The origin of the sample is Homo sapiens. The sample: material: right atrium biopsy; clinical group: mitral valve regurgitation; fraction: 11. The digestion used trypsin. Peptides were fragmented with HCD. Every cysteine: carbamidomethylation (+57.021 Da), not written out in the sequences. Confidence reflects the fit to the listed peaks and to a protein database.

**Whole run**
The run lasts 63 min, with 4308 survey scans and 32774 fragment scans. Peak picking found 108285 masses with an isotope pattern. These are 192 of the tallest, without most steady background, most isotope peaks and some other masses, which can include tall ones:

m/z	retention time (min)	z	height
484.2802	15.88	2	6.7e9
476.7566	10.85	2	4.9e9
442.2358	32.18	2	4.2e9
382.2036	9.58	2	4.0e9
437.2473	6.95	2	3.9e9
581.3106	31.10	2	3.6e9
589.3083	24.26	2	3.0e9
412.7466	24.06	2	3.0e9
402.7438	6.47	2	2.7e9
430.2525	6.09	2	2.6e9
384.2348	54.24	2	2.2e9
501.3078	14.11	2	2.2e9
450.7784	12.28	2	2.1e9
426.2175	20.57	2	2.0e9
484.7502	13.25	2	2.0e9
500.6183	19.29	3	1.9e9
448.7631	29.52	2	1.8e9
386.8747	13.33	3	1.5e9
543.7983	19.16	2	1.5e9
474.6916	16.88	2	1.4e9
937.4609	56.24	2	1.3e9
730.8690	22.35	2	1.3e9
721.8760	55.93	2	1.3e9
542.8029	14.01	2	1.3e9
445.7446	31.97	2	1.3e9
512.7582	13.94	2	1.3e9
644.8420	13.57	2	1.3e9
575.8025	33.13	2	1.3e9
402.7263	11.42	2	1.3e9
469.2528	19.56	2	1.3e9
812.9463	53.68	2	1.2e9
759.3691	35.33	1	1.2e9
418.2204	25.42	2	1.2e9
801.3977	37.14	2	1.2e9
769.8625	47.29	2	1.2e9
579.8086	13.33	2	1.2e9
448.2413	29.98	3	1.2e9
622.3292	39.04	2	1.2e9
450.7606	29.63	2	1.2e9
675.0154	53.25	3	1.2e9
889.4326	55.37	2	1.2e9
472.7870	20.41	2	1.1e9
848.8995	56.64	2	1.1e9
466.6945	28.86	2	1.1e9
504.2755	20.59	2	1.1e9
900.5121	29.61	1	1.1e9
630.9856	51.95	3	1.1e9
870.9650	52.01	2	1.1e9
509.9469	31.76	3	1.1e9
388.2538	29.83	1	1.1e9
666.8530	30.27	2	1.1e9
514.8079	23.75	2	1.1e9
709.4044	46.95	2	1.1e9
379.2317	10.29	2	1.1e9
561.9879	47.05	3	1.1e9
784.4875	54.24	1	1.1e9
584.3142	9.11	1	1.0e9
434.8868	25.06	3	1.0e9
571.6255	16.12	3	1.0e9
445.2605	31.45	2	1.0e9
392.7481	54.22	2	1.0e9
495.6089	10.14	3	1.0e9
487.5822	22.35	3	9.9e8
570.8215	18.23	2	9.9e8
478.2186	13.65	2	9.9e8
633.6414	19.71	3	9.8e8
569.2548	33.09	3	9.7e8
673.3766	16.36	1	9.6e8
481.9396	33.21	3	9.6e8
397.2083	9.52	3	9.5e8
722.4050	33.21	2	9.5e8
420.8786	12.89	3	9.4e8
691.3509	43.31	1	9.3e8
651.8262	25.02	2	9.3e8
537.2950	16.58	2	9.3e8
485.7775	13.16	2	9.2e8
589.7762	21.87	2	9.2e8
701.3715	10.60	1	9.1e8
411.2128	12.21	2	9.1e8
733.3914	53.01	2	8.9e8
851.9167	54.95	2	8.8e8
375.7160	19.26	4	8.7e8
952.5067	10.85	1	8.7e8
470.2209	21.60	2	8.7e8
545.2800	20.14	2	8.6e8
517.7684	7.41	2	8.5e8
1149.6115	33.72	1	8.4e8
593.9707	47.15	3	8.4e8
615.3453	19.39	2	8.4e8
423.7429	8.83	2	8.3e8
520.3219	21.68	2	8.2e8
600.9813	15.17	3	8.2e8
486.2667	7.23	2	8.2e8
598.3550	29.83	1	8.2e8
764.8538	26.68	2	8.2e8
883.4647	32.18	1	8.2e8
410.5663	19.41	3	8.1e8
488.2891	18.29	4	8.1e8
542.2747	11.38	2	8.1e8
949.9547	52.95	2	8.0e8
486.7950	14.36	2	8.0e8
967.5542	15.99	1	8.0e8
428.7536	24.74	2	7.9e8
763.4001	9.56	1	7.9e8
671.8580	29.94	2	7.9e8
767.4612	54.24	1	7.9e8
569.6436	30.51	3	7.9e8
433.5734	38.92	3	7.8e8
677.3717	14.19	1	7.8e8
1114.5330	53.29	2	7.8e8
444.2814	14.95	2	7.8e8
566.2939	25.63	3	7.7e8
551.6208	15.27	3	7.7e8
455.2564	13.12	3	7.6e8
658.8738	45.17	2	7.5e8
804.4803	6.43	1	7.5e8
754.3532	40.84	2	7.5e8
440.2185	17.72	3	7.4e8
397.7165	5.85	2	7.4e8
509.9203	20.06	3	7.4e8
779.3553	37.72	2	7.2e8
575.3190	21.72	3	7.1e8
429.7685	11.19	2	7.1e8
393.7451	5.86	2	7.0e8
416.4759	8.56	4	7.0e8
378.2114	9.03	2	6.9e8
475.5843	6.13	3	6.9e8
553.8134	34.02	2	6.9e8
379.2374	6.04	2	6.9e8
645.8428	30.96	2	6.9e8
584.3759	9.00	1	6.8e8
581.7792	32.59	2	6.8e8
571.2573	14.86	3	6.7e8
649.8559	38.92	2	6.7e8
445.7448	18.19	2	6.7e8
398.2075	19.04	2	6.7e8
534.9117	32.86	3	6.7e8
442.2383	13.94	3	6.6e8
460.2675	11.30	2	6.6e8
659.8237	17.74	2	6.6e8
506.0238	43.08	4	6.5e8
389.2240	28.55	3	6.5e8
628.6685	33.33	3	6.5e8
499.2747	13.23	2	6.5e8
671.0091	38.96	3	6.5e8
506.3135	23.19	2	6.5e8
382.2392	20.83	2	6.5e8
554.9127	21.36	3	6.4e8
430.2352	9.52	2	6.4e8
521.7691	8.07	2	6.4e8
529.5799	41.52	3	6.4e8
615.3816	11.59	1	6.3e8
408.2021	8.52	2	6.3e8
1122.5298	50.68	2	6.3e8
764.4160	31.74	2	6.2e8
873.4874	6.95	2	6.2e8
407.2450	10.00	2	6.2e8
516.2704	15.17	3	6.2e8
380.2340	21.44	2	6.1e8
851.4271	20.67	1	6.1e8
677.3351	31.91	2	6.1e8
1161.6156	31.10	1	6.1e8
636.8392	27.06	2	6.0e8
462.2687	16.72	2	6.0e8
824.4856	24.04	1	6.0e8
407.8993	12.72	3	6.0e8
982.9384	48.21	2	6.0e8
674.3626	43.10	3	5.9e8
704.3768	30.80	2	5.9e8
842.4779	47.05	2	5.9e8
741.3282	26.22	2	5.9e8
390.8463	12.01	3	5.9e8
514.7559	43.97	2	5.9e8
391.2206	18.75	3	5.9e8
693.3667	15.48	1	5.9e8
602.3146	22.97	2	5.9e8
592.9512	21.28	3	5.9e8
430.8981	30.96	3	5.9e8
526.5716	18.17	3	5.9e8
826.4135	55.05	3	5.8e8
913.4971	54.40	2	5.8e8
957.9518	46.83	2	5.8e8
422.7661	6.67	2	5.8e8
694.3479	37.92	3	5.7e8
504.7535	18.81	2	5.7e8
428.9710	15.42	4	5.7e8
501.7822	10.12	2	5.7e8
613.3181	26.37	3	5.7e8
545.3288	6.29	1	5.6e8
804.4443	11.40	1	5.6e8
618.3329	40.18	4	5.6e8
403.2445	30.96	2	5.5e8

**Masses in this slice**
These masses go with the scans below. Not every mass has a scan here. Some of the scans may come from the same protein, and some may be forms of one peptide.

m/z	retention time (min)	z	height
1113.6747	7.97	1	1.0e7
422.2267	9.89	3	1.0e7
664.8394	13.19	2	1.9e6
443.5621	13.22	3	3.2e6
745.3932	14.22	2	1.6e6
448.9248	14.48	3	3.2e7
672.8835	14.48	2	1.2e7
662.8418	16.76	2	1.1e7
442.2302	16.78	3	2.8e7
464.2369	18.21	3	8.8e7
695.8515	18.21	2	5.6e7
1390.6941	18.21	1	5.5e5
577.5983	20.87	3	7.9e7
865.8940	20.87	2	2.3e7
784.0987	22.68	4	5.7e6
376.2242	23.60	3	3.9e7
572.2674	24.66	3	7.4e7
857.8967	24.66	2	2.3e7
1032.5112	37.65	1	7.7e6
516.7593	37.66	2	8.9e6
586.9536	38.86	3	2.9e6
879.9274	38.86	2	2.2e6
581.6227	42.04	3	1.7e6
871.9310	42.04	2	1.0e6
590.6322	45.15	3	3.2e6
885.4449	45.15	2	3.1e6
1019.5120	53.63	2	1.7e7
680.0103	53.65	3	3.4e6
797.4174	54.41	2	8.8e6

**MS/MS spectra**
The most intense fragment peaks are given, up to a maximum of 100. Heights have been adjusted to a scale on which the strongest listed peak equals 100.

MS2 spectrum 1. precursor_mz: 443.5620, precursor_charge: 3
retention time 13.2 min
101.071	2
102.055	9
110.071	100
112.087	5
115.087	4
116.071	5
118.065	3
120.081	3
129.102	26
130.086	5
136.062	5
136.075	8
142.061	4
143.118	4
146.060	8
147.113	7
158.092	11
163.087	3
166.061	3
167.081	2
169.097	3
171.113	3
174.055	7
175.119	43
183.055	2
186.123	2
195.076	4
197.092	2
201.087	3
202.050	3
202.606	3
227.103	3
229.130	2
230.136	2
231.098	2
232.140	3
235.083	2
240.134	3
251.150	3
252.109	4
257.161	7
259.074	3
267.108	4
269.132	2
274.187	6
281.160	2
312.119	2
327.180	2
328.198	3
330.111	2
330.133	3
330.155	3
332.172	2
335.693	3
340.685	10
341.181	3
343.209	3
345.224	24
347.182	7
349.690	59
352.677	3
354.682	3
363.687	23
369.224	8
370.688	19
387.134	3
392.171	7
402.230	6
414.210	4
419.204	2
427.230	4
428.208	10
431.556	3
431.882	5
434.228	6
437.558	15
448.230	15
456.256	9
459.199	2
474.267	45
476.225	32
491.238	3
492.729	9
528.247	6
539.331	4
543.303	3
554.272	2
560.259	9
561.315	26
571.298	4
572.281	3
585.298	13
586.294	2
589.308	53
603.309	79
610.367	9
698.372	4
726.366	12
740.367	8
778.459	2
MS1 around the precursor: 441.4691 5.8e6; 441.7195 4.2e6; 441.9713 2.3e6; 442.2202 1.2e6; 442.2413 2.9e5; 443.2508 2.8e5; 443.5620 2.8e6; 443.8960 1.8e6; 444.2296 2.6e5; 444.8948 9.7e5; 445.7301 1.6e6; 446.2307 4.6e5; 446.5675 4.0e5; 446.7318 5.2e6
Annotated peaks: y_1+ 175.119, y_2+ 274.187, y_3+ 345.224, y_4+ 474.267, y_5+ 603.309, y_6+ 740.367, y_6++ 370.688, y_7++ 427.230, b_2+ 347.182, b_3+ 476.225, b_4+ 589.308, b_5+ 726.366, b_5++ 363.687, b_6++ 428.208, b_7++ 492.729, b_8++ 528.247, y_1-NH3+ 158.092, y_2-NH3+ 257.161, y_3-NH3+ 328.198, y_4-H2O+ 456.256, y_5-H2O+ 585.298, b_2-NH3+ 330.155, b_3-NH3+ 459.199, b_4-H2O+ 571.298, b_4-NH3+ 572.281, b_5-H2O++ 354.682, b_6-H2O++ 419.204, a_1+ 163.087, a_3+ 448.230, a_4+ 561.315, a_5+ 698.372, precursor-H2O+++ 437.558, int. AV-CO 143.118, int. AV 171.113, int. EA 201.087, int. LH 251.150, int. HE 267.108, Imm-E 102.055, Imm-H 110.071, Imm-R-NH3 112.087
Call: W[+3.9949]RELHEEAVR
Conf.: 90%

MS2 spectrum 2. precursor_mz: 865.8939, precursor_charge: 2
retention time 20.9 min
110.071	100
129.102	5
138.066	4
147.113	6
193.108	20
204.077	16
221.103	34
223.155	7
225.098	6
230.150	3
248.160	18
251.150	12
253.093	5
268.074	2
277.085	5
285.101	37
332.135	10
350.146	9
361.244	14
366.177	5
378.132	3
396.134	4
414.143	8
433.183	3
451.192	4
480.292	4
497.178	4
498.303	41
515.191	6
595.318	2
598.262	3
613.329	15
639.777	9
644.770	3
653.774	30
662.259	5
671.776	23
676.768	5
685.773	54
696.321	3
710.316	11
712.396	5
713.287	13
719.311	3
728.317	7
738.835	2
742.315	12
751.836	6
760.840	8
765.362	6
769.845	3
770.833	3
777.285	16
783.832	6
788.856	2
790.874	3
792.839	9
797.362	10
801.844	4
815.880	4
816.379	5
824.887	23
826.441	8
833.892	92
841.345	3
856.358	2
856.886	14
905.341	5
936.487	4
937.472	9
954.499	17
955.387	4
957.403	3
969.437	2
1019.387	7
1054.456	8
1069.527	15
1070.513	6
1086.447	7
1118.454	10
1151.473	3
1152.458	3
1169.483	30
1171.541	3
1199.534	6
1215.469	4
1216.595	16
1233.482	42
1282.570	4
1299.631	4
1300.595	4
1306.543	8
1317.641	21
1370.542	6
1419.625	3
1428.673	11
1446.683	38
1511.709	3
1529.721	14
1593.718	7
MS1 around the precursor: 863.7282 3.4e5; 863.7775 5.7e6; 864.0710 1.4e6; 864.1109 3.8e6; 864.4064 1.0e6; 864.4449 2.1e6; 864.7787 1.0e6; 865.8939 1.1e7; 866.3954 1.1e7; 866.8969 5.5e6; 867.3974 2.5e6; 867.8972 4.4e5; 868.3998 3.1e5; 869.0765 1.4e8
Annotated peaks: y_1+ 147.113, y_2+ 248.160, y_3+ 361.244, y_4+ 498.303, y_5+ 613.329, y_6+ 712.396, y_7+ 826.441, y_8+ 954.499, y_9+ 1069.527, y_10+ 1216.595, y_11+ 1317.641, y_12+ 1446.683, y_13+ 1593.718, y_13++ 797.362, b_2+ 285.101, b_3+ 414.143, b_4+ 515.191, b_5+ 662.259, b_6+ 777.285, b_7+ 905.341, b_8+ 1019.387, b_9+ 1118.454, b_10+ 1233.482, b_11+ 1370.542, b_11++ 685.773, b_12++ 742.315, b_13++ 792.839, y_1-H2O+ 129.102, y_2-H2O+ 230.150, y_4-H2O+ 480.292, y_5-H2O+ 595.318, y_8-H2O+ 936.487, y_8-NH3+ 937.472, y_11-H2O+ 1299.631, y_12-H2O+ 1428.673, y_13-CH4SO+ 1529.721, y_13-CH4SO++ 765.362, y_13-NH3++ 788.856, b_2-CH4SO+ 221.103, b_3-CH4SO+ 350.146, b_3-H2O+ 396.134, b_4-CH4SO+ 451.192, b_4-H2O+ 497.178, b_5-CH4SO+ 598.262, b_6-CH4SO+ 713.287, b_7-CH4SO+ 841.345, b_8-CH4SO+ 955.387, b_9-CH4SO+ 1054.456, b_10-CH4SO+ 1169.483, b_10-H2O+ 1215.469, b_11-CH4SO+ 1306.543, b_11-H2O++ 676.768, b_12-CH4SO+ 1419.625, b_13-H2O++ 783.832, precursor-CH4SO++ 833.892, precursor-H2O++ 856.886, int. HI-CO 223.155, int. DH-CO 225.098, int. HI 251.150, int. DH 253.093, int. M[+15.9949]E 277.085, int. DHI 366.177, int. M[+15.9949]ET 378.132, Imm-H 110.071
Call: HM[+15.9949]ETFDQNVDHITK
Conf.: 99%

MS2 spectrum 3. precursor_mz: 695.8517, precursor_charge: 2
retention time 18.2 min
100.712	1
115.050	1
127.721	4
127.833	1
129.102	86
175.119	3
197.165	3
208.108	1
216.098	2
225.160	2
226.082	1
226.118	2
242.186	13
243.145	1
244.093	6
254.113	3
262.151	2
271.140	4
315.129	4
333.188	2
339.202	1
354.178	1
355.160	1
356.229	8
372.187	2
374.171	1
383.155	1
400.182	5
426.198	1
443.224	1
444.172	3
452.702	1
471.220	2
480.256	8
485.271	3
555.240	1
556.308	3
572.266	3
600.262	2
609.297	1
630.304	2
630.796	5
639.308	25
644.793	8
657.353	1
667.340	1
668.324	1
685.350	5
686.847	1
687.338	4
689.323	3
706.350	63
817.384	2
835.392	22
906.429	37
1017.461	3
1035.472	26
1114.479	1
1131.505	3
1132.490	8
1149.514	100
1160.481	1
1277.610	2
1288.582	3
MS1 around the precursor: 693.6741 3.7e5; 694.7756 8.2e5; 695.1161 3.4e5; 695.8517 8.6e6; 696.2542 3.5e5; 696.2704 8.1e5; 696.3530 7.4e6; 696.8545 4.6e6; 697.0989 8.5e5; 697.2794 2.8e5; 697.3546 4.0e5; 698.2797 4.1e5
Annotated peaks: y_1+ 175.119, y_2+ 262.151, y_3+ 333.188, y_4+ 480.256, y_5+ 609.297, y_6+ 706.350, y_7+ 835.392, y_8+ 906.429, y_9+ 1035.472, y_10+ 1149.514, y_11+ 1277.610, y_11++ 639.308, b_2+ 242.186, b_3+ 356.229, b_4+ 485.271, b_5+ 556.308, b_6+ 685.350, y_6-NH3+ 689.323, y_7-H2O+ 817.384, y_9-H2O+ 1017.461, y_10-H2O+ 1131.505, y_10-NH3+ 1132.490, y_11-H2O++ 630.304, y_11-NH3++ 630.796, b_2-NH3+ 225.160, b_3-NH3+ 339.202, b_6-H2O+ 667.340, b_6-NH3+ 668.324, a_6+ 657.353, precursor-H2O++ 686.847, precursor-NH3++ 687.338, int. NE-CO 216.098, int. NE-H2O 226.082, int. KN 243.145, int. NE 244.093, int. NEA 315.129, int. KNE-H2O 354.178, int. KNE 372.187, int. PEF 374.171, int. KNEA 443.224, int. NEAE 444.172
Call: IKNEAEPEFASR
Conf.: 99%

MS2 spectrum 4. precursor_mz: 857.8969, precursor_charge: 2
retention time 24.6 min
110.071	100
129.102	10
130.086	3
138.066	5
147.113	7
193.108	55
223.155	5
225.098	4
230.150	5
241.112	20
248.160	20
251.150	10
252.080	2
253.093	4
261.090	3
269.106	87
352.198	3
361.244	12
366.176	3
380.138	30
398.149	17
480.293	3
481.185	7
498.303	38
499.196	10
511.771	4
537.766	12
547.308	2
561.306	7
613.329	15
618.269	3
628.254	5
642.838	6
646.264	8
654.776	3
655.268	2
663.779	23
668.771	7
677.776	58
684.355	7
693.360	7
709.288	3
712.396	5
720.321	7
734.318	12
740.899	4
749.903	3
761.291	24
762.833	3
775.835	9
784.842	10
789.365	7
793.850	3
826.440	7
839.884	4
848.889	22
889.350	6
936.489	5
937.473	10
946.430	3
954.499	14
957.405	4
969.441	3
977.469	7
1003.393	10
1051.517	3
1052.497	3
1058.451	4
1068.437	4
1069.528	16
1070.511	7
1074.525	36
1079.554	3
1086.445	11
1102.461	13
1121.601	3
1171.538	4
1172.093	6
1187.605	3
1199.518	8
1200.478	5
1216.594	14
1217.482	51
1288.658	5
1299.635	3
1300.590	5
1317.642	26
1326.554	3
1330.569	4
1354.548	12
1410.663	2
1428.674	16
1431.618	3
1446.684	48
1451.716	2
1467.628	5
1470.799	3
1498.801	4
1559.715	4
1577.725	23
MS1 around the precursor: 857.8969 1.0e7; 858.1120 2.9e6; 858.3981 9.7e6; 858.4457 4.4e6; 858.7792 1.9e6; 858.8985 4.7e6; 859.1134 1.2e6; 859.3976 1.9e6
Compared with scan 2, this peptide measures about 15.99 Da lighter. Shared peaks include scan 2's y_5+, y_6+, y_7+, y_8+, y_9+, y_10+, y_11+ and y_12+. Shifted by that mass: scan 2's b_2+ to 269.106, b_3+ to 398.149, b_4+ to 499.196, b_5+ to 646.264, b_6+ to 761.291.
Annotated peaks: y_1+ 147.113, y_2+ 248.160, y_3+ 361.244, y_4+ 498.303, y_5+ 613.329, y_6+ 712.396, y_7+ 826.440, y_8+ 954.499, y_9+ 1069.528, y_10+ 1216.594, y_11+ 1317.642, y_12+ 1446.684, y_13+ 1577.725, y_13++ 789.365, b_2+ 269.106, b_3+ 398.149, b_4+ 499.196, b_5+ 646.264, b_6+ 761.291, b_7+ 889.350, b_8+ 1003.393, b_9+ 1102.461, b_10+ 1217.482, b_11+ 1354.548, b_11++ 677.776, b_12+ 1467.628, b_12++ 734.318, b_13++ 784.842, y_1-H2O+ 129.102, y_1-NH3+ 130.086, y_2-H2O+ 230.150, y_4-H2O+ 480.293, y_8-H2O+ 936.489, y_8-NH3+ 937.473, y_9-H2O+ 1051.517, y_9-NH3+ 1052.497, y_11-H2O+ 1299.635, y_12-H2O+ 1428.674, y_13-H2O+ 1559.715, b_3-H2O+ 380.138, b_4-H2O+ 481.185, b_5-H2O+ 628.254, b_11-H2O++ 668.771, b_13-H2O++ 775.835, a_2+ 241.112, a_5+ 618.269, a_11+ 1326.554, precursor-H2O++ 848.889, int. HI-CO 223.155, int. DH-CO 225.098, int. HI 251.150, int. DH 253.093, int. ME 261.090, int. HIT 352.198, int. DHI 366.176, Imm-H 110.071
Call: HMETFDQNVDHITK
Conf.: 99%

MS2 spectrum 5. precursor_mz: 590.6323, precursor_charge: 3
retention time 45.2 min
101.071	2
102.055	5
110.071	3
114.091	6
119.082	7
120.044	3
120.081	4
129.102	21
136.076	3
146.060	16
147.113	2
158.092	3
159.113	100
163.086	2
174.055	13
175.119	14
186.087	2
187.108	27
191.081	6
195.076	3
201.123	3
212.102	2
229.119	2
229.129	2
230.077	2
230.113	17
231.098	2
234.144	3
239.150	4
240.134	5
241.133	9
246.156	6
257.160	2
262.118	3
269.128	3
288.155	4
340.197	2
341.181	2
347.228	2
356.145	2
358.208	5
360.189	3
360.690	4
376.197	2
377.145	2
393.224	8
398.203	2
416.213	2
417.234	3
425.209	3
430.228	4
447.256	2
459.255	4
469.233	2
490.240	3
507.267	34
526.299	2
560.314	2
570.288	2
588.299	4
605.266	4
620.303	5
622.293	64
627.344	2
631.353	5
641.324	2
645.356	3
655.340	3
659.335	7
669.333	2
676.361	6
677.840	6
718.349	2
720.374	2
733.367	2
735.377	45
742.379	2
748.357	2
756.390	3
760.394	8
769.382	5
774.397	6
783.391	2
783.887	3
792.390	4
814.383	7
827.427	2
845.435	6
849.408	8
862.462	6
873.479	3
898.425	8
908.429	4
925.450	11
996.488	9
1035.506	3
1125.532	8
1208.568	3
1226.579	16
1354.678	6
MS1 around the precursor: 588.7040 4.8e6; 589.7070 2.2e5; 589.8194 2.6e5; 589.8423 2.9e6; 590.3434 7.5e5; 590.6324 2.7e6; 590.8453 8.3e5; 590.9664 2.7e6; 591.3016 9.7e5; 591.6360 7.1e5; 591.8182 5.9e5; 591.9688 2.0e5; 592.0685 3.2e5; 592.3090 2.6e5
Annotated peaks: y_1+ 175.119, y_2+ 246.156, y_3+ 393.224, y_4+ 507.267, y_5+ 622.293, y_6+ 735.377, y_7+ 925.450, y_8+ 996.488, y_9+ 1125.532, y_10+ 1226.579, y_11+ 1354.678, y_11++ 677.840, y_13++ 792.390, b_2+ 187.108, b_3+ 288.155, b_4+ 416.213, b_6+ 645.356, b_7+ 774.397, b_8+ 845.435, b_9+ 1035.506, y_1-NH3+ 158.092, y_2-NH3+ 229.129, y_3-NH3+ 376.197, y_4-NH3+ 490.240, y_5-NH3+ 605.266, y_6-NH3+ 718.349, y_7-NH3+ 908.429, y_10-H2O+ 1208.568, y_11-NH3++ 669.333, y_13-H2O++ 783.391, y_13-NH3++ 783.887, b_4-H2O+ 398.203, b_5-H2O+ 526.299, b_6-H2O+ 627.344, b_7-H2O+ 756.390, b_8-H2O+ 827.427, a_2+ 159.113, int. VT 201.123, int. TQ-H2O 212.102, int. LD 229.119, int. DN 230.077, int. TQ 230.113, int. TE 231.098, int. QK 257.160, int. AW[+3.9949] 262.118, int. TQK-H2O 340.197, int. TQK 358.208, int. DNF 377.145, int. KTEA 430.228, int. TQKT 459.255, Imm-Q 101.071, Imm-E 102.055, Imm-F 120.081
Call: SVTQKTEAW[+3.9949]LDNFAR
Conf.: 90%

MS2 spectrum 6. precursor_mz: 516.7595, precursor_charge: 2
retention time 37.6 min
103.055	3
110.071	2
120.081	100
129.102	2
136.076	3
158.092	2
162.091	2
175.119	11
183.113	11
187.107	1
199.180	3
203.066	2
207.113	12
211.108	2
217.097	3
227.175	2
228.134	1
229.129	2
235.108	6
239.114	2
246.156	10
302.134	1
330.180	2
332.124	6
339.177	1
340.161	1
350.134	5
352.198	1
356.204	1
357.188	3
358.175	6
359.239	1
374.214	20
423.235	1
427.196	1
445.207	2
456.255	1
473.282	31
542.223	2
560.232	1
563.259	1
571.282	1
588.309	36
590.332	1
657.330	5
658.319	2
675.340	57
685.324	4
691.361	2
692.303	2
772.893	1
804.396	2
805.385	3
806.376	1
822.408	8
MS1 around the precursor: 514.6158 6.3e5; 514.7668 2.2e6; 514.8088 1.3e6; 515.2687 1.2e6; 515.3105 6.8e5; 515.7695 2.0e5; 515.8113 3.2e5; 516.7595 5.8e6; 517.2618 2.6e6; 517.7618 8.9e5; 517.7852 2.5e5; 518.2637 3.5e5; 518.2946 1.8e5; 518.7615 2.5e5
Annotated peaks: y_1+ 175.119, y_2+ 246.156, y_3+ 374.214, y_4+ 473.282, y_5+ 588.309, y_6+ 675.340, y_7+ 822.408, b_2+ 211.108, b_3+ 358.175, b_4+ 445.207, b_5+ 560.232, y_1-NH3+ 158.092, y_2-NH3+ 229.129, y_3-H2O+ 356.204, y_3-NH3+ 357.188, y_4-NH3+ 456.255, y_5-NH3+ 571.282, y_6-H2O+ 657.330, y_6-NH3+ 658.319, y_7-H2O+ 804.396, y_7-NH3+ 805.385, b_3-H2O+ 340.161, b_4-H2O+ 427.196, b_5-H2O+ 542.223, a_2+ 183.113, a_3+ 330.180, int. SD 203.066, int. FS-CO 207.113, int. FS-H2O 217.097, int. VQ 228.134, int. FS 235.108, int. SDV 302.134, int. FSD-H2O 332.124, int. FSD 350.134, Imm-F 120.081
Call: [-17.0265]-QVFSDVQAR
Conf.: 99%

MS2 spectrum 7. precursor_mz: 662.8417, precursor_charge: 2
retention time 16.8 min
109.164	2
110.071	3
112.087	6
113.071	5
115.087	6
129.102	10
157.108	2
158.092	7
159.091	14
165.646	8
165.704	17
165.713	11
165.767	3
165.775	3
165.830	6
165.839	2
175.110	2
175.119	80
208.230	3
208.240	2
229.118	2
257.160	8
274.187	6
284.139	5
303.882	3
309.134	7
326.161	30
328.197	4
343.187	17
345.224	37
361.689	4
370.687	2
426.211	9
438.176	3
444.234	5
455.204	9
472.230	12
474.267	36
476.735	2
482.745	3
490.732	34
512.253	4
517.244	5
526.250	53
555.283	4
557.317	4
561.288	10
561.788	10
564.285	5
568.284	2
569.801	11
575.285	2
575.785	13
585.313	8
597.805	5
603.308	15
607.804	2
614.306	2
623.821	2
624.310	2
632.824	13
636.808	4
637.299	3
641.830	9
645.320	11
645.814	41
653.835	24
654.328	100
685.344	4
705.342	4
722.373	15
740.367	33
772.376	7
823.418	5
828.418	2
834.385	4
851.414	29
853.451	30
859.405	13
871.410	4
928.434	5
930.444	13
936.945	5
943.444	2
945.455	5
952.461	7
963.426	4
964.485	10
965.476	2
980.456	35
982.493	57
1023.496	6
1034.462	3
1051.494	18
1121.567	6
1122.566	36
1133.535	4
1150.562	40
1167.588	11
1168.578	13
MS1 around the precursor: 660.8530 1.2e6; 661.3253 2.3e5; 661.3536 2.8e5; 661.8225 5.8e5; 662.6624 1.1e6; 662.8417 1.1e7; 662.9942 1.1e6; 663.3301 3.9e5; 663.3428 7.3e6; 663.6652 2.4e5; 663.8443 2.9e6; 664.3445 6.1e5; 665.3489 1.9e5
Against scan 1, the neutral mass is about 4.00 Da lighter. Recurring here: scan 1's y_1+, y_2+, y_3+, y_4+, y_5+, y_6+ and y_6++. Moved by the same mass, divided by the ion's charge: scan 1's b_2+ to 343.187, b_3+ to 472.230, b_4+ to 585.313, b_5+ to 722.373, b_5++ to 361.689.
Annotated peaks: y_1+ 175.119, y_2+ 274.187, y_3+ 345.224, y_4+ 474.267, y_5+ 603.308, y_6+ 740.367, y_6++ 370.687, y_7+ 853.451, y_8+ 982.493, y_9++ 569.801, b_2+ 343.187, b_3+ 472.230, b_4+ 585.313, b_5+ 722.373, b_5++ 361.689, b_6+ 851.414, b_6++ 426.211, b_7+ 980.456, b_7++ 490.732, b_8+ 1051.494, b_8++ 526.250, b_9+ 1150.562, b_9++ 575.785, y_1-H2O+ 157.108, y_1-NH3+ 158.092, y_2-NH3+ 257.160, y_3-NH3+ 328.197, y_8-H2O+ 964.485, y_8-H2O++ 482.745, y_9-NH3+ 1121.567, y_9-NH3++ 561.288, b_2-NH3+ 326.161, b_3-NH3+ 455.204, b_4-NH3+ 568.284, b_5-NH3+ 705.342, b_6-NH3+ 834.385, b_7-NH3+ 963.426, b_8-NH3+ 1034.462, b_8-H2O++ 517.244, b_9-NH3+ 1133.535, a_3+ 444.234, a_4+ 557.317, a_6+ 823.418, a_7+ 952.461, a_8+ 1023.496, a_9+ 1122.566, precursor-H2O++ 653.835, precursor-NH3++ 654.328, Imm-H 110.071, Imm-R-NH3 112.087, Imm-W 159.091, y_9-NH3++ M+1 561.788
Call: WRELHEEAVR
Conf.: 99%

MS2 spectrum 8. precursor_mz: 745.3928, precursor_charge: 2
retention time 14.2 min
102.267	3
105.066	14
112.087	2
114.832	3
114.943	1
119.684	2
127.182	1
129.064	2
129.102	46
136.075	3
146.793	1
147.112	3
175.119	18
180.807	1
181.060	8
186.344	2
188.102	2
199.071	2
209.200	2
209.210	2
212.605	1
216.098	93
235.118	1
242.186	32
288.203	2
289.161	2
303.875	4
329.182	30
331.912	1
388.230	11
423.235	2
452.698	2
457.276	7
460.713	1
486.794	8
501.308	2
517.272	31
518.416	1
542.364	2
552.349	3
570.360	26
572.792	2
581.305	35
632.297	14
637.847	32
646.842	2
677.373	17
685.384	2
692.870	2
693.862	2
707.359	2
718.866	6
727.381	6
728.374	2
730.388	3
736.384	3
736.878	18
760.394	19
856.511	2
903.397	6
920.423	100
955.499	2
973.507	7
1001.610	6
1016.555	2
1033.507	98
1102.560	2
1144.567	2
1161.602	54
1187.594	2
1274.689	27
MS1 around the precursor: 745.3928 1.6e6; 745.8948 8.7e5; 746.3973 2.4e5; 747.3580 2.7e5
Annotated peaks: y_1+ 175.119, y_2+ 289.161, y_3+ 388.230, y_4+ 517.272, y_5+ 632.297, y_6+ 760.394, y_7+ 920.423, y_7++ 460.713, y_8+ 1033.507, y_9+ 1161.602, y_9++ 581.305, y_10+ 1274.689, y_10++ 637.847, b_2+ 216.098, b_3+ 329.182, b_4+ 457.276, b_5+ 570.360, b_6+ 730.388, b_8+ 973.507, b_9+ 1102.560, y_7-NH3+ 903.397, y_9-NH3+ 1144.567, y_9-NH3++ 572.792, y_11-H2O++ 692.870, b_2-NH3+ 199.071, b_5-H2O+ 552.349, b_8-H2O+ 955.499, a_2+ 188.102, a_5+ 542.364, precursor-H2O++ 736.384, precursor-NH3++ 736.878, int. LK 242.186, Imm-R-NH3 112.087
Call: SQLKICKDEVNR
Conf.: 99%

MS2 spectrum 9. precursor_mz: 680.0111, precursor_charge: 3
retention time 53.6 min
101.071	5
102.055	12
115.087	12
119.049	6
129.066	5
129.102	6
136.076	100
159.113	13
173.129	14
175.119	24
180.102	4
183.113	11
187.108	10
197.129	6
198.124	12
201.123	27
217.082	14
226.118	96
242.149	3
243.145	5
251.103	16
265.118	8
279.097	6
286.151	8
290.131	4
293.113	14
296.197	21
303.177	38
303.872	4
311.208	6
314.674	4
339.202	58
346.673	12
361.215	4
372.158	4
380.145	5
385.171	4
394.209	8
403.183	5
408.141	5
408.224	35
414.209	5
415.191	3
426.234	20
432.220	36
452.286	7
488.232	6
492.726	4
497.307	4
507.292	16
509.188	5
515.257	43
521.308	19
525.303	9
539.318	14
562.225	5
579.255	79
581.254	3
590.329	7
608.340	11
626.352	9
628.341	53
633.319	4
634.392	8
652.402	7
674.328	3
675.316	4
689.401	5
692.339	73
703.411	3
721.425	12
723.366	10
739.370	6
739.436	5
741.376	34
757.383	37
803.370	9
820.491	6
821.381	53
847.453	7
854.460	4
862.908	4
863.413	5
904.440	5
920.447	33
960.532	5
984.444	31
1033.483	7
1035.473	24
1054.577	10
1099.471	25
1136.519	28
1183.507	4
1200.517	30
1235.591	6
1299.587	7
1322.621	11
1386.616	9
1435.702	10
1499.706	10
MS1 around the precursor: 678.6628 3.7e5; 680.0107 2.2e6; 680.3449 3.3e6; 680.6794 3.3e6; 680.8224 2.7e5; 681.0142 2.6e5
Annotated peaks: y_1+ 175.119, y_2+ 303.177, y_3+ 432.220, y_4+ 579.255, y_4++ 290.131, y_5+ 692.339, y_5++ 346.673, y_6+ 821.381, y_7+ 984.444, y_7++ 492.726, y_8+ 1099.471, y_9+ 1200.517, y_10+ 1299.587, y_11+ 1386.616, y_12+ 1499.706, y_14++ 862.908, b_2+ 201.123, b_5+ 539.318, b_6+ 652.402, b_7+ 739.436, b_10+ 1054.577, y_2-NH3+ 286.151, y_3-H2O+ 414.209, y_3-NH3+ 415.191, y_4-CH4SO+ 515.257, y_4-NH3+ 562.225, y_5-CH4SO+ 628.341, y_5-NH3+ 675.316, y_5-CH4SO++ 314.674, y_6-CH4SO+ 757.383, y_6-H2O+ 803.370, y_7-CH4SO+ 920.447, y_8-CH4SO+ 1035.473, y_9-CH4SO+ 1136.519, y_10-CH4SO+ 1235.591, y_11-CH4SO+ 1322.621, y_12-CH4SO+ 1435.702, b_2-H2O+ 183.113, b_3-H2O+ 296.197, b_5-H2O+ 521.308, b_6-H2O+ 634.392, b_7-H2O+ 721.425, b_8-H2O+ 820.491, a_2+ 173.129, precursor-NH3+++ 674.328, int. SV-CO 159.113, int. SV 187.108, int. PQ-CO 198.124, int. TD 217.082, int. PQ 226.118, int. QL 242.149, int. DY-CO 251.103, int. YE-CO 265.118, int. DY 279.097, int. YE 293.113, int. IPQ 339.202, int. TDY 380.145, int. SVTD 403.183, int. DYE 408.141, int. SIPQ 426.234, int. IPQL 452.286, int. TDYE 509.188, int. PQLSV 525.303, int. PQLSVT 626.352, Imm-Q 101.071, Imm-E 102.055, Imm-Y 136.076, y_14++ M+1 863.413
Call: LSIPQLSVTDYEIM[+15.9949]EQR
Conf.: 99%

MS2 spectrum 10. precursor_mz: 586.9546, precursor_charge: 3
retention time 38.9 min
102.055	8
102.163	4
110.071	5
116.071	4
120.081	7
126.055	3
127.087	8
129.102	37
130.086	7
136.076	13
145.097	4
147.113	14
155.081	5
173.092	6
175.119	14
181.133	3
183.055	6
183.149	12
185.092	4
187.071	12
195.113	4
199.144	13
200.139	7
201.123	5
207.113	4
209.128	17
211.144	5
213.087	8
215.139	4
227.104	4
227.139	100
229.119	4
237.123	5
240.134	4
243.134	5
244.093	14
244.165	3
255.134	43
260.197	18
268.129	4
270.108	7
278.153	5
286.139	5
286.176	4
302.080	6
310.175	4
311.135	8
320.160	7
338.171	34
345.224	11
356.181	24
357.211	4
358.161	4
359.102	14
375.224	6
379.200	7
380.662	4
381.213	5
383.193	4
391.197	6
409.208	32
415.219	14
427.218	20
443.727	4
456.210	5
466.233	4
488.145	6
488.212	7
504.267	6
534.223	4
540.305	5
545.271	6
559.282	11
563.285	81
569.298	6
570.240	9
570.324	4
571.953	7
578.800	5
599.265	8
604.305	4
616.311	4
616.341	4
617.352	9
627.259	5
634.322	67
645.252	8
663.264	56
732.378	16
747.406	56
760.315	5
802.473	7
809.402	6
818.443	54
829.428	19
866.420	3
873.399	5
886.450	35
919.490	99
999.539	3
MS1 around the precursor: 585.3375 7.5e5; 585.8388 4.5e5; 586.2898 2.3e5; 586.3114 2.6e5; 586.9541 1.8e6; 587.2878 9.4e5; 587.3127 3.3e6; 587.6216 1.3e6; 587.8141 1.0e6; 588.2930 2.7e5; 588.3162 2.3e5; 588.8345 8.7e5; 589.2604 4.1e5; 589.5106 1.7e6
Annotated peaks: y_1+ 147.113, y_2+ 260.197, y_3+ 375.224, y_4+ 504.267, y_5+ 617.352, y_6+ 732.378, y_7+ 829.428, y_7++ 415.219, y_8+ 886.450, y_8++ 443.727, y_9+ 999.539, b_4+ 534.223, b_5+ 663.264, b_6+ 760.315, b_6++ 380.662, b_7+ 873.399, y_1-H2O+ 129.102, y_1-NH3+ 130.086, y_3-H2O+ 357.211, b_5-CH4SO+ 599.265, b_5-H2O+ 645.252, b_7-CH4SO+ 809.402, b_8-CH4SO+ 866.420, Imm-E 102.055
Call: KM[+15.9949]EEEPLGPDLEDLK
Conf.: 99%

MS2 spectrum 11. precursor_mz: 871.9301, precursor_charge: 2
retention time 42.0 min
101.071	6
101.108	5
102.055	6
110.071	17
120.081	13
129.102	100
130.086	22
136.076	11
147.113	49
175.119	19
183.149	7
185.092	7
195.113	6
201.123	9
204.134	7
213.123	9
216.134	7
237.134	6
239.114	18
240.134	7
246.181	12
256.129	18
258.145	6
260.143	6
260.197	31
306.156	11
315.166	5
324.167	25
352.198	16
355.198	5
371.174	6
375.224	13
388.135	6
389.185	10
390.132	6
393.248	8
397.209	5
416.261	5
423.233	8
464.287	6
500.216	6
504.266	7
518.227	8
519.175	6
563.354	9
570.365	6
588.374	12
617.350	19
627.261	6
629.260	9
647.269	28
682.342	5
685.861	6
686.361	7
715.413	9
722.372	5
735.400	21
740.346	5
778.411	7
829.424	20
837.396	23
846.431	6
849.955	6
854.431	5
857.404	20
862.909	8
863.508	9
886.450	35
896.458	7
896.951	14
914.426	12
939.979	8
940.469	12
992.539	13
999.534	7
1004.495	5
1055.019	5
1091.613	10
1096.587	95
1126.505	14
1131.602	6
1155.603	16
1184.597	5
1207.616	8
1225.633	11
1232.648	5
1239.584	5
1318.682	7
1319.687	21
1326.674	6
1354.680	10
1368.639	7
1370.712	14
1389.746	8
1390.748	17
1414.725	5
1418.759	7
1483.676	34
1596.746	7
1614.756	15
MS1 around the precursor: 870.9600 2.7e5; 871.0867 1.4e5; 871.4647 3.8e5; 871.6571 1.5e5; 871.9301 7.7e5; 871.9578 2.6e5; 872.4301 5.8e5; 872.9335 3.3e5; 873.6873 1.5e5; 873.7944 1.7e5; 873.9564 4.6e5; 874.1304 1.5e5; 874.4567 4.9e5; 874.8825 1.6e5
Against scan 10, this peptide measures about 16.00 Da lighter. Shared peaks include scan 10's y_1+, y_2+, y_3+, y_4+, y_5+, y_7+, y_8+ and y_9+. Shifted by that mass: scan 10's b_4+ to 518.227, b_5+ to 647.269, b_7+ to 857.404.
Annotated peaks: y_1+ 147.113, y_2+ 260.197, y_3+ 375.224, y_4+ 504.266, y_5+ 617.350, y_7+ 829.424, y_8+ 886.450, y_9+ 999.534, y_10+ 1096.587, y_11+ 1225.633, y_12+ 1354.680, y_14+ 1614.756, b_2+ 260.143, b_3+ 389.185, b_4+ 518.227, b_5+ 647.269, b_7+ 857.404, b_8+ 914.426, b_10+ 1126.505, b_11+ 1239.584, b_12+ 1368.639, b_14+ 1596.746, y_1-H2O+ 129.102, y_1-NH3+ 130.086, y_11-H2O+ 1207.616, b_3-H2O+ 371.174, b_4-H2O+ 500.216, b_5-H2O+ 629.260, a_1+ 101.108, int. EEE 388.135, int. MEE 390.132, int. EPLG 397.209, int. MEEE 519.175, Imm-E 102.055
Call: KMEEEPLGPDLEDLK
Conf.: 99%

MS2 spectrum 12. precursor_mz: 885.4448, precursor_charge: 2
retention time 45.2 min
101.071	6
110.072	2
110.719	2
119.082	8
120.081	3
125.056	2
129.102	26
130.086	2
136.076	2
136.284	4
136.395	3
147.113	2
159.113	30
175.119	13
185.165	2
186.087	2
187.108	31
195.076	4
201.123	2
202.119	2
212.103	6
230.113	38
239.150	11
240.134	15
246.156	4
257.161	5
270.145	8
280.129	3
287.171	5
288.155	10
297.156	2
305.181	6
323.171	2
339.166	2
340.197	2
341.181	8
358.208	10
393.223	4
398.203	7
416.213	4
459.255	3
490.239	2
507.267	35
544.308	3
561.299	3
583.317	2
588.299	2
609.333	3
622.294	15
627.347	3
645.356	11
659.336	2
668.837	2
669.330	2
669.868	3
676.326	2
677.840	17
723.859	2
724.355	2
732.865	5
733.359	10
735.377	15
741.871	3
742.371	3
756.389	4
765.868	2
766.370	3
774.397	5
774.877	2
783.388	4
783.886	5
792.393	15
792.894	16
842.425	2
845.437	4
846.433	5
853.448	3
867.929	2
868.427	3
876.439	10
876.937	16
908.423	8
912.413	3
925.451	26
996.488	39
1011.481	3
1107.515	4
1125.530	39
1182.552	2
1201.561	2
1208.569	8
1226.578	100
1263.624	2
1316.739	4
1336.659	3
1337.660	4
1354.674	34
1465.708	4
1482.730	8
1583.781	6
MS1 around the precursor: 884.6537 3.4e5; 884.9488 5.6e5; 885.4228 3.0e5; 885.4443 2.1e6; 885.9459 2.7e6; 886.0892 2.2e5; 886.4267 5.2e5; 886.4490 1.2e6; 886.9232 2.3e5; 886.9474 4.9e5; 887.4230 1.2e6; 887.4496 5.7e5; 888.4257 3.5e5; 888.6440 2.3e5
Same neutral mass as scan 5, at another charge and at about the same time. The peaks in common include that scan's y_6+, y_7+, y_8+, y_9+, y_10+, y_11+, y_11++ and y_13++.
Annotated peaks: y_1+ 175.119, y_2+ 246.156, y_3+ 393.223, y_4+ 507.267, y_5+ 622.294, y_6+ 735.377, y_7+ 925.451, y_8+ 996.488, y_9+ 1125.530, y_10+ 1226.578, y_11+ 1354.674, y_11++ 677.840, y_12+ 1482.730, y_12++ 741.871, y_13+ 1583.781, y_13++ 792.393, b_2+ 187.108, b_3+ 288.155, b_4+ 416.213, b_5+ 544.308, b_6+ 645.356, b_7+ 774.397, b_8+ 845.437, b_11+ 1263.624, y_4-NH3+ 490.239, y_7-NH3+ 908.423, y_9-H2O+ 1107.515, y_10-H2O+ 1208.569, y_11-H2O+ 1336.659, y_11-H2O++ 668.837, y_11-NH3++ 669.330, y_12-NH3+ 1465.708, y_12-H2O++ 732.865, y_12-NH3++ 733.359, y_13-H2O++ 783.388, y_13-NH3++ 783.886, b_3-H2O+ 270.145, b_4-H2O+ 398.203, b_6-H2O+ 627.347, b_7-H2O+ 756.389, a_2+ 159.113, precursor-H2O++ 876.439, precursor-NH3++ 876.937, int. VT 201.123, int. TQ-CO 202.119, int. TQ-H2O 212.103, int. TQ 230.113, int. QK 257.161, int. TQK-H2O 340.197, int. TQK 358.208, int. TQKT 459.255, Imm-Q 101.071, Imm-F 120.081, y_12++ M+1 742.371, y_13++ M+1 792.894, y_11-H2O+ M+1 1337.660
Call: SVTQKTEAW[+3.9949]LDNFAR
Conf.: 90%

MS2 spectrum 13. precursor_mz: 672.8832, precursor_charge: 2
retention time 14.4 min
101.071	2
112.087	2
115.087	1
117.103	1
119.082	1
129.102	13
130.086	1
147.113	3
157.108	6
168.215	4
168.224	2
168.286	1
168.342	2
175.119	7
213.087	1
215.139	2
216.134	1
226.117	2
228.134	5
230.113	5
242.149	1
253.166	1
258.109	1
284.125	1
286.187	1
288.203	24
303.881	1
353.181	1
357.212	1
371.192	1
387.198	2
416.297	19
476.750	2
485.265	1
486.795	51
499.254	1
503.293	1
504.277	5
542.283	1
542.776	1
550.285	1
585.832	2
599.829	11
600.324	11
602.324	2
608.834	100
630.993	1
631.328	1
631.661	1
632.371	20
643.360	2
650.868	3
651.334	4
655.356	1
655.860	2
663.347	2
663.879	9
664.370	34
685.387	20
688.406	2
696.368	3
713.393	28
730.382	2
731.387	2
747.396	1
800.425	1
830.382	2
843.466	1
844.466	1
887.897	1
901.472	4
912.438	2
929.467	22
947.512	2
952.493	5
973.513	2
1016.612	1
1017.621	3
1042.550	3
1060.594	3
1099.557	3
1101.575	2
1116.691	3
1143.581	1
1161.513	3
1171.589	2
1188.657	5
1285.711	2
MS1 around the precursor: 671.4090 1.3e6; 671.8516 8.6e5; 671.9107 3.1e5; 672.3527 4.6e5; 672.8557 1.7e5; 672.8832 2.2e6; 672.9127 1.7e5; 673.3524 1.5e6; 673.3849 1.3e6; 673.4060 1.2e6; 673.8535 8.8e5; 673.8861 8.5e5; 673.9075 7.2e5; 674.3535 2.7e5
Annotated peaks: y_1+ 147.113, y_3+ 416.297, y_5+ 632.371, y_6+ 747.396, y_8+ 947.512, y_9+ 1060.594, y_10+ 1188.657, b_6+ 713.393, b_7+ 800.425, b_8+ 929.467, b_9+ 1042.550, b_10++ 599.829, y_1-H2O+ 129.102, y_1-NH3+ 130.086, y_2-NH3+ 286.187, y_10-H2O++ 585.832, b_6-NH3+ 696.368, b_8-NH3+ 912.438, a_8+ 901.472, precursor-H2O++ 663.879, precursor-NH3++ 664.370, Imm-Q 101.071, Imm-R-NH3 112.087
Call: RQITVDSEIRK
Conf.: 99%

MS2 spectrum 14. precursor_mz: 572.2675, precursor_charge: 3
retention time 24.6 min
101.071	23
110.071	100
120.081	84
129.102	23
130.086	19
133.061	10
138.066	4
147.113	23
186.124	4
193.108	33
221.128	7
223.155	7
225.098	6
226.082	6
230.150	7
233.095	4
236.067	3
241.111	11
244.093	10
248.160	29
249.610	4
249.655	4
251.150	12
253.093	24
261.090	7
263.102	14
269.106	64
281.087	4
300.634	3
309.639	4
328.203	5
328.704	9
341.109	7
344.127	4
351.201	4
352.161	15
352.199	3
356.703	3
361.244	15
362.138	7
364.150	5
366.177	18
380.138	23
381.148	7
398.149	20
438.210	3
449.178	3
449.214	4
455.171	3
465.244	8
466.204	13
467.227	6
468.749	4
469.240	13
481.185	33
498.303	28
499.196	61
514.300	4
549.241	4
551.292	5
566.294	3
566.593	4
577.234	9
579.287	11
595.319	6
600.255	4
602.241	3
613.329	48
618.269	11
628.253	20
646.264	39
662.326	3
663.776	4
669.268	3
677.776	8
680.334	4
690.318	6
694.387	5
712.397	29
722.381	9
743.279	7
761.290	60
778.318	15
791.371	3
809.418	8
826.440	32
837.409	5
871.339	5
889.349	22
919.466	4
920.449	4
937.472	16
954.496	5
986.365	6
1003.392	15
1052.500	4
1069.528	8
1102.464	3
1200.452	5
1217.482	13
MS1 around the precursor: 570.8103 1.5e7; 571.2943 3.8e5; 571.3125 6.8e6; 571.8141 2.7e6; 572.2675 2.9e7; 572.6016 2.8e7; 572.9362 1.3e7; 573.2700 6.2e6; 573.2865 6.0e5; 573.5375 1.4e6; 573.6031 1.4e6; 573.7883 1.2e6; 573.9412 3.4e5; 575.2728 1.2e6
The same neutral mass as scan 4, at another charge and at about the same time. The peaks in common include that scan's y_2+, y_3+, y_4+, y_5+, y_6+, y_7+, y_8+ and y_9+.
Annotated peaks: y_1+ 147.113, y_2+ 248.160, y_3+ 361.244, y_4+ 498.303, y_4++ 249.655, y_5+ 613.329, y_6+ 712.397, y_6++ 356.703, y_7+ 826.440, y_8+ 954.496, y_9+ 1069.528, b_2+ 269.106, b_3+ 398.149, b_4+ 499.196, b_5+ 646.264, b_6+ 761.290, b_6++ 381.148, b_7+ 889.349, b_8+ 1003.392, b_9+ 1102.464, b_10+ 1217.482, b_11++ 677.776, y_1-H2O+ 129.102, y_1-NH3+ 130.086, y_2-H2O+ 230.150, y_5-H2O+ 595.319, y_6-H2O+ 694.387, y_7-NH3+ 809.418, y_8-NH3+ 937.472, y_8-H2O++ 468.749, y_8-NH3++ 469.240, y_9-NH3+ 1052.500, b_3-H2O+ 380.138, b_4-H2O+ 481.185, b_5-H2O+ 628.253, b_6-H2O+ 743.279, b_7-H2O+ 871.339, b_8-NH3+ 986.365, b_10-NH3+ 1200.452, b_11-NH3++ 669.268, a_2+ 241.111, a_5+ 618.269, precursor-NH3+++ 566.593, int. HI-CO 223.155, int. DH-CO 225.098, int. ME-CO 233.095, int. DQ 244.093, int. HI 251.150, int. DH 253.093, int. ME 261.090, int. FD 263.102, int. MET-H2O 344.127, int. VDH 352.161, int. HIT 352.199, int. MET 362.138, int. TFD 364.150, int. DHI 366.177, int. VDHI 465.244, int. NVDH 466.204, int. DHIT 467.227, Imm-Q 101.071, Imm-H 110.071, Imm-F 120.081
Call: HMETFDQNVDHITK
Conf.: 99%

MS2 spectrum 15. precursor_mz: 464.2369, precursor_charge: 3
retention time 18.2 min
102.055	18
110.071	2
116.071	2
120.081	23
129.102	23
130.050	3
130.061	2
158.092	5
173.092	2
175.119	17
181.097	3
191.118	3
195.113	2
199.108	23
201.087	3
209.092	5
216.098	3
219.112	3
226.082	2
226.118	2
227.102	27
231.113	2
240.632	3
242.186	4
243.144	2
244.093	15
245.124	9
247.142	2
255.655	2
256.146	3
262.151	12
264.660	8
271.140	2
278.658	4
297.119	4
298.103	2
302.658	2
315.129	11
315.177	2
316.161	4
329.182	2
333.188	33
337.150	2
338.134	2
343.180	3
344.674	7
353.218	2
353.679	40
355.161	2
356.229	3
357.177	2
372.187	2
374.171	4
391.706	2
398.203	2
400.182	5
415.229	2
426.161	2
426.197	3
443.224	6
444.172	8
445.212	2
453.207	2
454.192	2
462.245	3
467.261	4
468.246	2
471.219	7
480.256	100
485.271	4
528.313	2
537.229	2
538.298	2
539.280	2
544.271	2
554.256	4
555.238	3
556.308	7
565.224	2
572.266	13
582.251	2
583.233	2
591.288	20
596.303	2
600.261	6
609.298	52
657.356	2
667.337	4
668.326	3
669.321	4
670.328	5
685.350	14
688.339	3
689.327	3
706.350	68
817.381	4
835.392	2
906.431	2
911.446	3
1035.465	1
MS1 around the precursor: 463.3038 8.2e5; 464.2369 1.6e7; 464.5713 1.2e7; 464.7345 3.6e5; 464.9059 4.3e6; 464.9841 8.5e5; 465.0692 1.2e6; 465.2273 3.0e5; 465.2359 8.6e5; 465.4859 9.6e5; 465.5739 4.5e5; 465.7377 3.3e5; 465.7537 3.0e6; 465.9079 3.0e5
The same neutral mass as scan 3, in a different charge state and at about the same time. The peaks in common include scan 3's y_2+, y_3+, y_4+, y_5+, y_6+, y_7+, y_8+ and y_9+.
Annotated peaks: y_1+ 175.119, y_2+ 262.151, y_3+ 333.188, y_4+ 480.256, y_4++ 240.632, y_5+ 609.298, y_6+ 706.350, y_6++ 353.679, y_7+ 835.392, y_8+ 906.431, y_9+ 1035.465, b_2+ 242.186, b_3+ 356.229, b_4+ 485.271, b_5+ 556.308, b_5++ 278.658, b_6+ 685.350, b_6++ 343.180, b_7++ 391.706, b_8+ 911.446, y_1-NH3+ 158.092, y_2-NH3+ 245.124, y_3-H2O+ 315.177, y_3-NH3+ 316.161, y_4-H2O+ 462.245, y_5-H2O+ 591.288, y_6-H2O+ 688.339, y_6-NH3+ 689.327, y_6-H2O++ 344.674, y_7-H2O+ 817.381, b_4-H2O+ 467.261, b_4-NH3+ 468.246, b_5-H2O+ 538.298, b_5-NH3+ 539.280, b_6-H2O+ 667.337, b_6-NH3+ 668.326, a_5+ 528.313, a_6+ 657.356, int. EA-CO 173.092, int. FA-CO 191.118, int. EP-CO 199.108, int. EA 201.087, int. EP-H2O 209.092, int. NE-CO 216.098, int. FA 219.112, int. NE-H2O 226.082, int. EP 227.102, int. KN 243.144, int. NE 244.093, int. NEA-H2O 297.119, int. NEA 315.129, int. KNE 372.187, int. PEF 374.171, int. KNEA 443.224, int. NEAE 444.172, Imm-E 102.055, Imm-F 120.081
Call: IKNEAEPEFASR
Conf.: 95%

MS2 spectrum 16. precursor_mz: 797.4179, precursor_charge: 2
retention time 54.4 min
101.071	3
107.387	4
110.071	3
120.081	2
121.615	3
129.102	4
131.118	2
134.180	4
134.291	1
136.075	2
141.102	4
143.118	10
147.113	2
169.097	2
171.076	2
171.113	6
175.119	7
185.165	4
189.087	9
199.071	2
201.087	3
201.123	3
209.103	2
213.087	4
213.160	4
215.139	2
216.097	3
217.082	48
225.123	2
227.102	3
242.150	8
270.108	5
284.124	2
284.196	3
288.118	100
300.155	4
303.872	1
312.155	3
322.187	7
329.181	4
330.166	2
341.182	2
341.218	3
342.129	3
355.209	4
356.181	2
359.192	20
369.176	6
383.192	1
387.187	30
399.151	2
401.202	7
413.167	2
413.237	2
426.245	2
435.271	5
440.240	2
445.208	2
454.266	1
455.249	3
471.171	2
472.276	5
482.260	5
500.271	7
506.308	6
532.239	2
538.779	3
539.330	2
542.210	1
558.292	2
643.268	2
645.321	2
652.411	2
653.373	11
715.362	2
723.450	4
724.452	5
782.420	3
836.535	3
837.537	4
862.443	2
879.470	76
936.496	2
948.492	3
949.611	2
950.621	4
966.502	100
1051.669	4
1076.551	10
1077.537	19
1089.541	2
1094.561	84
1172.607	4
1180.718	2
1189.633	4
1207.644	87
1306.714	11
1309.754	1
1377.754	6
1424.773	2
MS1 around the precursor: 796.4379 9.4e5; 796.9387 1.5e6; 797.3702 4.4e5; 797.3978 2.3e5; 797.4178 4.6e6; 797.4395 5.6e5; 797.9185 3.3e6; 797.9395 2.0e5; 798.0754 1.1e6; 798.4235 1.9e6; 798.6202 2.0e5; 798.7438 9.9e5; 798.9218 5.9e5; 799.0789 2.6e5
Annotated peaks: y_1+ 175.119, y_2+ 322.187, y_3+ 435.271, y_4+ 506.308, y_5+ 653.373, y_6+ 782.420, y_7+ 879.470, y_7++ 440.240, y_8+ 966.502, y_9+ 1094.561, y_10+ 1207.644, y_11+ 1306.714, y_12+ 1377.754, b_2+ 217.082, b_3+ 288.118, b_4+ 387.187, b_5+ 500.271, b_7+ 715.362, y_7-NH3+ 862.443, y_8-H2O+ 948.492, y_9-H2O+ 1076.551, y_9-NH3+ 1077.537, y_9-H2O++ 538.779, y_10-H2O+ 1189.633, b_2-H2O+ 199.071, b_3-H2O+ 270.108, b_4-H2O+ 369.176, b_5-H2O+ 482.260, a_2+ 189.087, a_4+ 359.192, a_5+ 472.276, int. AV-CO 143.118, int. AV 171.113, int. VL-CO 185.165, int. EA 201.087, int. VL 213.160, int. QS 216.097, int. PE 227.102, int. LQ 242.150, int. AVL 284.196, int. EAV 300.155, int. LQS 329.181, int. VLQ 341.218, int. EAVL 413.237, int. PEFA 445.208, int. PEFAI 558.292, Imm-Q 101.071, Imm-F 120.081
Call: SEAVLQSPEFAIFR
Conf.: 99%

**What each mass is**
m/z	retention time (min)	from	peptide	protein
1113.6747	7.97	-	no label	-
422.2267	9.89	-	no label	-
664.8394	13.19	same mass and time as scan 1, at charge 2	W[+3.9949]RELHEEAVR	DMD
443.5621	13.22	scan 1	W[+3.9949]RELHEEAVR	DMD
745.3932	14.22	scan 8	SQLKICKDEVNR	DMD
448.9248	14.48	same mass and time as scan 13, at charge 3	RQITVDSEIRK	DMD
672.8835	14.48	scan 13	RQITVDSEIRK	DMD
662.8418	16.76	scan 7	WRELHEEAVR	DMD
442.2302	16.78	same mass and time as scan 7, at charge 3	WRELHEEAVR	DMD
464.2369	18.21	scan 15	IKNEAEPEFASR	DMD
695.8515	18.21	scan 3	IKNEAEPEFASR	DMD
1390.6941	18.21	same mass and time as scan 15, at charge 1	IKNEAEPEFASR	DMD
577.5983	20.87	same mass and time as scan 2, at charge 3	HM[+15.9949]ETFDQNVDHITK	DMD
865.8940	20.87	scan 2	HM[+15.9949]ETFDQNVDHITK	DMD
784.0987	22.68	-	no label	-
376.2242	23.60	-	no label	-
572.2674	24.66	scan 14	HMETFDQNVDHITK	DMD
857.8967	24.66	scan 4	HMETFDQNVDHITK	DMD
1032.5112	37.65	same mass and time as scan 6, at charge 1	[-17.0265]-QVFSDVQAR	DMD
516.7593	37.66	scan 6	[-17.0265]-QVFSDVQAR	DMD
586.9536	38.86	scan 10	KM[+15.9949]EEEPLGPDLEDLK	DMD
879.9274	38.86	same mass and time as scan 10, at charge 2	KM[+15.9949]EEEPLGPDLEDLK	DMD
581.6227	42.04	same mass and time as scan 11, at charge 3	KMEEEPLGPDLEDLK	DMD
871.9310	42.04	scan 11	KMEEEPLGPDLEDLK	DMD
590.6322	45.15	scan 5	SVTQKTEAW[+3.9949]LDNFAR	DMD
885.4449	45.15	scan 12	SVTQKTEAW[+3.9949]LDNFAR	DMD
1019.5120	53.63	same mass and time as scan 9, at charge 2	LSIPQLSVTDYEIM[+15.9949]EQR	DMD
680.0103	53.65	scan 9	LSIPQLSVTDYEIM[+15.9949]EQR	DMD
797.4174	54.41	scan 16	SEAVLQSPEFAIFR	DMD

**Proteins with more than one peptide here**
- Scans 1, 2, 3, 4, 5, 6, 7, 8, 9, 10, 11, 12, 13, 14, 15 and 16: 10 peptides of Dystrophin (DMD, P11532). These scans cover residues 473-487, 635-649, 712-722, 738-751, 868-879, 920-928, 962-978, 1115-1126, 1351-1360 and 1680-1693 of its 3685 residues.